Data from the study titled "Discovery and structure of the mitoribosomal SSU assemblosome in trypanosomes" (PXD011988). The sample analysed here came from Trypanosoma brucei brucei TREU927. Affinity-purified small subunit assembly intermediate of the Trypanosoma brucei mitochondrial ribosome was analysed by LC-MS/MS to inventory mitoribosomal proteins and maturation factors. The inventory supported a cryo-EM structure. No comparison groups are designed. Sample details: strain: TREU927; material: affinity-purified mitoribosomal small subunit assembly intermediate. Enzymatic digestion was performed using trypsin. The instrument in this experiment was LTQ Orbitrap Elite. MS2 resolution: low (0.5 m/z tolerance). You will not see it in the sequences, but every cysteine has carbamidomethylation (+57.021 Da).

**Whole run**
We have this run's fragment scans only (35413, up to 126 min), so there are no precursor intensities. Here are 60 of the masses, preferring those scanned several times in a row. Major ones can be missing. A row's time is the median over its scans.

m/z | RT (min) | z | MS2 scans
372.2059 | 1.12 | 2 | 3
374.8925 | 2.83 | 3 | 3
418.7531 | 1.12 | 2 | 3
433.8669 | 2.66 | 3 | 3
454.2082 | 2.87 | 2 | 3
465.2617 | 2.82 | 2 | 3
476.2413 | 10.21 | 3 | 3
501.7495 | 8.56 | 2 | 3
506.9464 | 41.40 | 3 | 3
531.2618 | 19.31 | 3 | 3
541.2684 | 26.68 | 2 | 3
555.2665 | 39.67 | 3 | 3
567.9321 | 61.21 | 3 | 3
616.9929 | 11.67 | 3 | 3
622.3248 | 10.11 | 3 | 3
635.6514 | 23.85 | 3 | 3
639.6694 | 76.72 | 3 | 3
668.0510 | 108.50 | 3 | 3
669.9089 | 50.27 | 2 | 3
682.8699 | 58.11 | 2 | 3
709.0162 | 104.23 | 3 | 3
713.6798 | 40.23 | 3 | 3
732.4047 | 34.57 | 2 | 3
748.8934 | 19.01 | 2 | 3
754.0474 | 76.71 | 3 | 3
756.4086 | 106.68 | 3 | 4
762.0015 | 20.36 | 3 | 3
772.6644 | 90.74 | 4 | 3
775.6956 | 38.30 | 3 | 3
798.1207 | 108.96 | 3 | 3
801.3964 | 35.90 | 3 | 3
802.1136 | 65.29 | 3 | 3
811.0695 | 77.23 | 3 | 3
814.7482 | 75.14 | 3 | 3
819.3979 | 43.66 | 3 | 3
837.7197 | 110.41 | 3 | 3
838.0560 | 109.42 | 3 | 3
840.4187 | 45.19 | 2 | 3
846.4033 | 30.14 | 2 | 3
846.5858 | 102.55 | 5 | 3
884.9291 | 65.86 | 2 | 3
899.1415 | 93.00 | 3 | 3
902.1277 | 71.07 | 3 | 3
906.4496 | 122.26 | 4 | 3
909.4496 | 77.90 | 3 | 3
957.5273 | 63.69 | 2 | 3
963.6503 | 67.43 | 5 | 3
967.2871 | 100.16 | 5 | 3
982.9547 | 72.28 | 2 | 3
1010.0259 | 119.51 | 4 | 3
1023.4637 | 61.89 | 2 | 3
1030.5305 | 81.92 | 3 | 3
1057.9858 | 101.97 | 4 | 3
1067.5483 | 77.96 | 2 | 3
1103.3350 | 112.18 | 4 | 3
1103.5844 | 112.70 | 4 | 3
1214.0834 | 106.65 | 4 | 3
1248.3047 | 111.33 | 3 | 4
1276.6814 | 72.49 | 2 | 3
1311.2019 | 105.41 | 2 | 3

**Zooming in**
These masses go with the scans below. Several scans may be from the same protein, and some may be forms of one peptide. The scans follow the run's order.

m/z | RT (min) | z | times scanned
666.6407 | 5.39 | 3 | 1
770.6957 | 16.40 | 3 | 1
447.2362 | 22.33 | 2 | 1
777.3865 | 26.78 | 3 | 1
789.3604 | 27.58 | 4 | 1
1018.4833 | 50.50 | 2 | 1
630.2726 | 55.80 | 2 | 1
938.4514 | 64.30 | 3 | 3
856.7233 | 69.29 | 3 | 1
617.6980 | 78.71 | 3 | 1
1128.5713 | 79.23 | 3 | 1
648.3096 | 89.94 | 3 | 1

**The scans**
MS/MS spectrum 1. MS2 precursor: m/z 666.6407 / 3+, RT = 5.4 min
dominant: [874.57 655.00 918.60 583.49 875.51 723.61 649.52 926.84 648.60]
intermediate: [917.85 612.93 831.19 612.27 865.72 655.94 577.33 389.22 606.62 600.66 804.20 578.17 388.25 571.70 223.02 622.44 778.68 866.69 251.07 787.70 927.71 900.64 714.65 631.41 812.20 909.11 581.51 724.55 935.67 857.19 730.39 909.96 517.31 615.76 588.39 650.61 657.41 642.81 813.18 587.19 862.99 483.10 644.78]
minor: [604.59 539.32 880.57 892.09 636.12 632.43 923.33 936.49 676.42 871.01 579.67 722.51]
Match: YSSSQHFQTQQHYTQK, 0.99
From: Uncharacterized protein (Tb07.27E10.570, Q57ZG1)
Matched peaks: 874.57 is y14^2 | 655.00 is y10^2 | 583.49 is y14^3 | 723.61 is y11^2 | 926.84 is b15^2 | 831.19 is y13^2 | 804.20 is y6 | 388.25 is y9^3 | 223.02 is a2 | 251.07 is b2 | 787.70 is y12^2 | 581.51 is y9^2 | 730.39 is b12^2 | 517.31 is y8^2 | 539.32 is y4 | 676.42 is y5

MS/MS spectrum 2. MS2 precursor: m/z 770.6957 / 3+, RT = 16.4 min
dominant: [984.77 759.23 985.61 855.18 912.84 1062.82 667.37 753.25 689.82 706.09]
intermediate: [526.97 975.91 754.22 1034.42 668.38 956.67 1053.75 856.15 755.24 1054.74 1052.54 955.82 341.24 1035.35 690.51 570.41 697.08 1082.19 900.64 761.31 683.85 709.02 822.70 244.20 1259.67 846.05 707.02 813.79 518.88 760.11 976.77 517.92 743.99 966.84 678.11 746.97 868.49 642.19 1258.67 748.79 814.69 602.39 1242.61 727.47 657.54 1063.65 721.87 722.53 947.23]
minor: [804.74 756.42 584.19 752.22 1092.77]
Match: WGVGSDGLKPSSSPSNSPGGDHGK, 0.99
From: Uncharacterized protein (Tb07.27E10.570, Q57ZG1)
Matched peaks: 984.77 is y21^2 | 855.18 is y18^2 | 912.84 is y19^2 | 1062.82 is y23^2 | 667.37 is y7 | 689.82 is y22^3 | 706.09 is y15^2 | 526.97 is y11^2 | 1034.42 is y22^2 or y11-H2O | 1053.75 is y23-H2O^2 or b22^2 | 1052.54 is y11 | 955.82 is y20^2 | 341.24 is y3 | 570.41 is y12^2 or y6 | 697.08 is y15-H2O^2 or b22-H2O^3 | 900.64 is b9 | 709.02 is y23^3 | 822.70 is b17^2 | 244.20 is b2 | 846.05 is y18-H2O^2 | 868.49 is y9 | 1258.67 is b13 | 602.39 is b6 | 657.54 is y14^2 | 721.87 is b15^2

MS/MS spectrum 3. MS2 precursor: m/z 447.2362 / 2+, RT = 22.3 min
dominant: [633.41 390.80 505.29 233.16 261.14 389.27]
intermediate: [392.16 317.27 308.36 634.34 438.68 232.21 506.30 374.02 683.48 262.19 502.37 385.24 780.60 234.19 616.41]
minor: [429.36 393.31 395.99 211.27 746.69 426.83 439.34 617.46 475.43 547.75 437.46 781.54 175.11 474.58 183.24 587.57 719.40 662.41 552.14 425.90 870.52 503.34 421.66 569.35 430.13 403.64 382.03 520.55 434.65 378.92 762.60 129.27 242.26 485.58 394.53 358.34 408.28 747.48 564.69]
Match: LFKEDNK, 0.35
From: Legume-like lectin, putative (Tb10.20.0130, Q38AC4), if the peptide is right
Matched peaks: 633.41 is y5 | 390.80 is y6^2 | 505.29 is y4 | 233.16 is a2 | 261.14 is y2 or b2 | 389.27 is b3 | 317.27 is y5^2 or b5^2 | 308.36 is y5-H2O^2 or b5-H2O^2 | 634.34 is y5 isotope | 506.30 is y4 isotope

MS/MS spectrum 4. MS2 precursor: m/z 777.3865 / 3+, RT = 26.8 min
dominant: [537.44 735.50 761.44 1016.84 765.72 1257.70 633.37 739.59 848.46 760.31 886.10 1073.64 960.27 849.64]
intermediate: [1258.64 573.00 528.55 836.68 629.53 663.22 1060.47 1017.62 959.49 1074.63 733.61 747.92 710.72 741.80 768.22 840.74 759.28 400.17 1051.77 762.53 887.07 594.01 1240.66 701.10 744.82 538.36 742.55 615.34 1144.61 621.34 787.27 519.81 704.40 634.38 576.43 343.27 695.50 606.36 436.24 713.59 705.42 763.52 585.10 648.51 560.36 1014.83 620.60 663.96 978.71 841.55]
Match: NPSNFVVRDDLPQSQGSSVQR, 0.99
From: Acyl-CoA oxidase C-terminal domain-containing protein (30M24.70, Q586U0)
Matched peaks: 537.44 is y10^2 | 761.44 is y7 | 1016.84 is y18^2 | 1257.70 is b11 | 633.37 is y6 | 739.59 is y20^3 | 848.46 is y8 | 886.10 is y16^2 | 1073.64 is y10 | 1258.64 is b11 isotope | 573.00 is b10^2 | 836.68 is y15^2 | 629.53 is b11^2 | 959.49 is y17^2 or y9-NH3 | 1074.63 is y10 isotope | 741.80 is b13^2 | 762.53 is y7 isotope | 594.01 is y11^2 | 1240.66 is b11-NH3 | 615.34 is y6-H2O | 1144.61 is b10 | 787.27 is y14^2 | 634.38 is y6 isotope | 576.43 is y5 | 560.36 is b5 | 1014.83 is b19^2 | 620.60 is b11-H2O^2

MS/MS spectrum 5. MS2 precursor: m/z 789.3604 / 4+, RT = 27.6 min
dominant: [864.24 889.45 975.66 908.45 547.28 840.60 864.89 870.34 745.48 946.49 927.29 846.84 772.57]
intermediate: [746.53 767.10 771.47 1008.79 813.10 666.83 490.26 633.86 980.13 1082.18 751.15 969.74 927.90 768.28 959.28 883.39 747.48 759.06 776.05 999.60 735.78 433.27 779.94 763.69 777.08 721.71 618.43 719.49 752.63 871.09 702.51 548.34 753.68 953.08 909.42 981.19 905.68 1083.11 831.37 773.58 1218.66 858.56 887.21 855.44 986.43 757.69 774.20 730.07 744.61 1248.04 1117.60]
Match: SDACGHPHTREEPEIVTVFSGETAGGGGSGR, 0.99
From: Uncharacterized protein (Tb07.27E10.570, Q57ZG1)
Matched peaks: 889.45 is y19^2 | 908.45 is b16^2 or b26^3 | 547.28 is y7 | 870.34 is b24^3 | 946.49 is b28^3 | 927.29 is b27^3 | 1008.79 is b18^2 | 490.26 is y6 | 1082.18 is b19^2 | 959.28 is b17^2 | 999.60 is b18-H2O^2 | 433.27 is y5 | 618.43 is y8 | 719.49 is y9 | 548.34 is y7 isotope | 831.37 is y10-NH3 | 1218.66 is b22^2

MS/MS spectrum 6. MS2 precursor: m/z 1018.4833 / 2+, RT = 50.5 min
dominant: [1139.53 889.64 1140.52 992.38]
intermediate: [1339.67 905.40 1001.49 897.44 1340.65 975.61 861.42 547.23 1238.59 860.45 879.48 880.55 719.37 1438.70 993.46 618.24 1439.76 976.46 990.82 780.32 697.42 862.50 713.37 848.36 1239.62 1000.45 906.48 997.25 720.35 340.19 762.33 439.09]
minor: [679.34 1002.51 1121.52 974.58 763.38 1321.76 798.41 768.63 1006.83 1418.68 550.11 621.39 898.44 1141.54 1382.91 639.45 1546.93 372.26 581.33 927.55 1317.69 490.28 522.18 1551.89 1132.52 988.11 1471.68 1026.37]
Compared with scan 5, this peptide measures about 1118.46 Da lighter. Shared peaks include that scan's y6, y7, y8, y9 and y19^2.
Match: EEPEIVTVFSGETAGGGGSGR, 0.99
From: Uncharacterized protein (Tb07.27E10.570, Q57ZG1)
Matched peaks: 1139.53 is y13 | 889.64 is y19^2 | 1140.52 is y13 isotope | 992.38 is y12 | 1339.67 is y15 | 905.40 is y11 | 897.44 is b8 | 1340.65 is y15 isotope | 547.23 is y7 | 1238.59 is y14 | 879.48 is b8-H2O | 719.37 is y9 | 1438.70 is y16 | 993.46 is y12 isotope | 618.24 is y8 | 1439.76 is y16 isotope | 780.32 is b7-H2O | 697.42 is b6 | 848.36 is y10 | 1239.62 is y14 isotope | 906.48 is y11 isotope | 720.35 is y9 isotope | 679.34 is b6-H2O | 1121.52 is y13-H2O | 974.58 is y12-H2O | 1321.76 is y15-H2O | 798.41 is b7 | 1418.68 is b13 | 898.44 is b8 isotope | 1317.69 is b12 | 490.28 is y6 | 1551.89 is y17 | 1471.68 is b14-H2O

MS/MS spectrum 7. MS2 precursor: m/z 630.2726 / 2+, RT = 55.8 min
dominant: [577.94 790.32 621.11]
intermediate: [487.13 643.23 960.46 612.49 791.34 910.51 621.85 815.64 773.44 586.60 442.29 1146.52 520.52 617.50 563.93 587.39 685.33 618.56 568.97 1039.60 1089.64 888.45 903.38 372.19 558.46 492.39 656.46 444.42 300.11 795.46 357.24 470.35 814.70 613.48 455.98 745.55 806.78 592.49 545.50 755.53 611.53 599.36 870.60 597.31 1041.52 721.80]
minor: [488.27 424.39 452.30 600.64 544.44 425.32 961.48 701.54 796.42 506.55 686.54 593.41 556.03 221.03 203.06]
Match: no confident match

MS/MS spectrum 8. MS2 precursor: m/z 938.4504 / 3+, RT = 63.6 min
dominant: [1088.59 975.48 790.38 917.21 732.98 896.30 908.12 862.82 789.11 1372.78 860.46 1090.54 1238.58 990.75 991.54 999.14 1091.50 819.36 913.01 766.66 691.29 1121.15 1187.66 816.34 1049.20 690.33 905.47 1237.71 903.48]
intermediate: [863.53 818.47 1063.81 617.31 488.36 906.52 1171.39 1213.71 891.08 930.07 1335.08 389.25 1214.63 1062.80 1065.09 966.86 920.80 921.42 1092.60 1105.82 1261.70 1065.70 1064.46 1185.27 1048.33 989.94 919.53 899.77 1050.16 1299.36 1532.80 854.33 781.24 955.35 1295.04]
Match: unassigned

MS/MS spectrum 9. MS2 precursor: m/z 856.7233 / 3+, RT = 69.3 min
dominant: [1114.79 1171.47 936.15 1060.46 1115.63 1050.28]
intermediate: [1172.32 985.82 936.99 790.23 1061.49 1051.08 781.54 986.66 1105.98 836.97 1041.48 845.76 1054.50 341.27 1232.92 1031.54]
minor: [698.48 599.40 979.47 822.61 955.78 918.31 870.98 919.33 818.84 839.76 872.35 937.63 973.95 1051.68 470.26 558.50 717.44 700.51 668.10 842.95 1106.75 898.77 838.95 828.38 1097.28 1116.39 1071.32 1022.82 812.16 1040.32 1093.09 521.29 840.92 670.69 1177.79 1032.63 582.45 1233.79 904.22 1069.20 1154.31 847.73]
Match: NLIEEVYEEDFESVDHVQSMR, 0.90
From: COX assembly mitochondrial protein (Tb07.27E10.540, Q57ZG3)
Matched peaks: 1114.79 is y18^2 | 1171.47 is y19^2 | 936.15 is y15^2 | 1050.28 is y17^2 | 985.82 is y16^2 | 790.23 is y13^2 | 341.27 is b3 | 698.48 is b6 | 599.40 is b5 | 872.35 is y7 | 470.26 is b4 | 668.10 is y11^2 | 521.29 is y4

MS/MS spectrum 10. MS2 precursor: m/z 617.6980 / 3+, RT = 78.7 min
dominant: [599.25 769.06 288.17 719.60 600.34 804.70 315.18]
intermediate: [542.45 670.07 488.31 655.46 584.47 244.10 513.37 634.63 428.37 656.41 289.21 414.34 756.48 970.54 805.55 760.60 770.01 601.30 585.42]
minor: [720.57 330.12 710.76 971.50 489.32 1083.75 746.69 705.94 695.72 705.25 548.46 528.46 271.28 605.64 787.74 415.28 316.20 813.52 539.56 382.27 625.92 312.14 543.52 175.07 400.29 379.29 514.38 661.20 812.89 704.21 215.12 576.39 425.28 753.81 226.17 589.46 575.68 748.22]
Match: HVLFTSAVDILAAVVAPK, 0.99
From: Uncharacterized protein (Tb07.27E10.570, Q57ZG1)
Matched peaks: 599.25 is b11^2 | 769.06 is b15^2 | 719.60 is b14^2 | 804.70 is b16^2 | 315.18 is y3 | 542.45 is b10^2 | 670.07 is b13^2 | 655.46 is y7 | 584.47 is y6 | 244.10 is y2 | 513.37 is y5 | 634.63 is b12^2 | 428.37 is b8^2 | 656.41 is y7 isotope | 414.34 is y4 | 756.48 is b7 | 970.54 is b9 | 585.42 is y6 isotope | 971.50 is b9 isotope | 1083.75 is b10 | 548.46 is y11^2 | 514.38 is y5 isotope | 226.17 is y2-H2O

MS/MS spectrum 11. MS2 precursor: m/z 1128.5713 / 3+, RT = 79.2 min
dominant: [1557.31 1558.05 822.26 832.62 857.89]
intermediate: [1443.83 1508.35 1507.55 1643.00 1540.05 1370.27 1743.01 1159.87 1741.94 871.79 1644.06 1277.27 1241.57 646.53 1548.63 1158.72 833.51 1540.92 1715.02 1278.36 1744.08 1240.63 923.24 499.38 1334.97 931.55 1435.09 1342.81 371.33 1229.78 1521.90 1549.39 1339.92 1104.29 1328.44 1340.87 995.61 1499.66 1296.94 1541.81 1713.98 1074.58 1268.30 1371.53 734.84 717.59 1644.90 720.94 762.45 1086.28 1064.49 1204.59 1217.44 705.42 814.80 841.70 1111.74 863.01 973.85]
Match: SCILSSHLDNIVTVMAPQCVNLVDAFQVPR, 0.90
From: Acyl-CoA oxidase C-terminal domain-containing protein (30M24.70, Q586U0)
Matched peaks: 822.26 is y14^2 | 832.62 is y7 | 857.89 is y15^2 | 1507.55 is b27^2 | 1643.00 is y14 | 1540.05 is b14 | 1743.01 is b16 isotope | 1741.94 is b16 | 871.79 is b16^2 | 1644.06 is y14 isotope | 646.53 is y5 | 1158.72 is y10 | 833.51 is y7 isotope | 1540.92 is b14 isotope | 1240.63 is b11 | 923.24 is y16^2 | 499.38 is y4 | 931.55 is y8 | 371.33 is y3 | 1521.90 is b14-H2O | 1339.92 is b12 | 1340.87 is b12 isotope | 995.61 is b9-H2O | 1713.98 is y15 | 717.59 is y6 | 720.94 is b13^2

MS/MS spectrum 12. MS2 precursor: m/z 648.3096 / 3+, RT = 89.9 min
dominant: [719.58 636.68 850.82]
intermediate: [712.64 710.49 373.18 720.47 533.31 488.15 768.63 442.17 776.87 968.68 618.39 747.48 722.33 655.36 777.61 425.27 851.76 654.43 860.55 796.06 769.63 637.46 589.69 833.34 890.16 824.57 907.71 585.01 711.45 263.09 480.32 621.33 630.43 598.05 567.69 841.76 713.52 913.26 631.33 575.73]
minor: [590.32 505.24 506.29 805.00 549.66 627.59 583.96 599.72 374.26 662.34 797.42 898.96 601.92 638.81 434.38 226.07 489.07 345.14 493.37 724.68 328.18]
Match: ENFDPVLTELELAVGMK with a calcium ion in place of two protons (+37.947 Da); the site is not settled, 0.90
From: Uncharacterized protein (Tb07.27E10.570, Q57ZG1)
Matched peaks: 719.58 is y13^2 | 850.82 is y15^2 | 373.18 is b3-H2O | 533.31 is b9-H2O^2 | 488.15 is b4-H2O or y5-NH3 | 776.87 is y14^2 | 618.39 is y6 | 747.48 is y7 | 654.43 is b11-H2O^2 | 860.55 is y8 | 796.06 is b14-H2O^2 | 833.34 is b15^2 | 907.71 is y16^2 | 621.33 is y11^2 | 506.29 is b4 | 805.00 is b14^2 | 374.26 is b3-H2O isotope | 797.42 is b7-H2O | 434.38 is y4

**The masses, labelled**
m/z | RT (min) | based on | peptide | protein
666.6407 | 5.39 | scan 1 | YSSSQHFQTQQHYTQK | Tb07.27E10.570
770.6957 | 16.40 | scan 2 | WGVGSDGLKPSSSPSNSPGGDHGK | Tb07.27E10.570
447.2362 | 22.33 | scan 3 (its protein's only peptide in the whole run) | LFKEDNK (only a guess) | Legume-like lectin, putative (Q38AC4), if the peptide is right (rests on one peptide)
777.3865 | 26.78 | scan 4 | NPSNFVVRDDLPQSQGSSVQR | 30M24.70
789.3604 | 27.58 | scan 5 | SDACGHPHTREEPEIVTVFSGETAGGGGSGR | Tb07.27E10.570
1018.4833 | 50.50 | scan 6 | EEPEIVTVFSGETAGGGGSGR | Tb07.27E10.570
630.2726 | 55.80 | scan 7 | unknown | -
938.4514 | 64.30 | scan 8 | unknown | -
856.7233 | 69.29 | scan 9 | NLIEEVYEEDFESVDHVQSMR | Tb07.27E10.540
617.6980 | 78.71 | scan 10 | HVLFTSAVDILAAVVAPK | Tb07.27E10.570
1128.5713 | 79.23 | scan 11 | SCILSSHLDNIVTVMAPQCVNLVDAFQVPR | 30M24.70
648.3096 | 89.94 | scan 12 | ENFDPVLTELELAVGMK with a calcium ion in place of two protons (+37.947 Da) (unlocalised) | Tb07.27E10.570

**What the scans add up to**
- Scans 1, 2, 5, 6, 10 and 12: 6 peptides of Uncharacterized protein (Tb07.27E10.570, Q57ZG1). These scans cover residues 1881-1897, 1902-1919, 1967-1997 and 2003-2042 of its 2068 residues.
- Scans 4 and 11: 2 peptides of Acyl-CoA oxidase C-terminal domain-containing protein (30M24.70, Q586U0). These scans cover residues 95-115 and 627-656 of its 728 residues.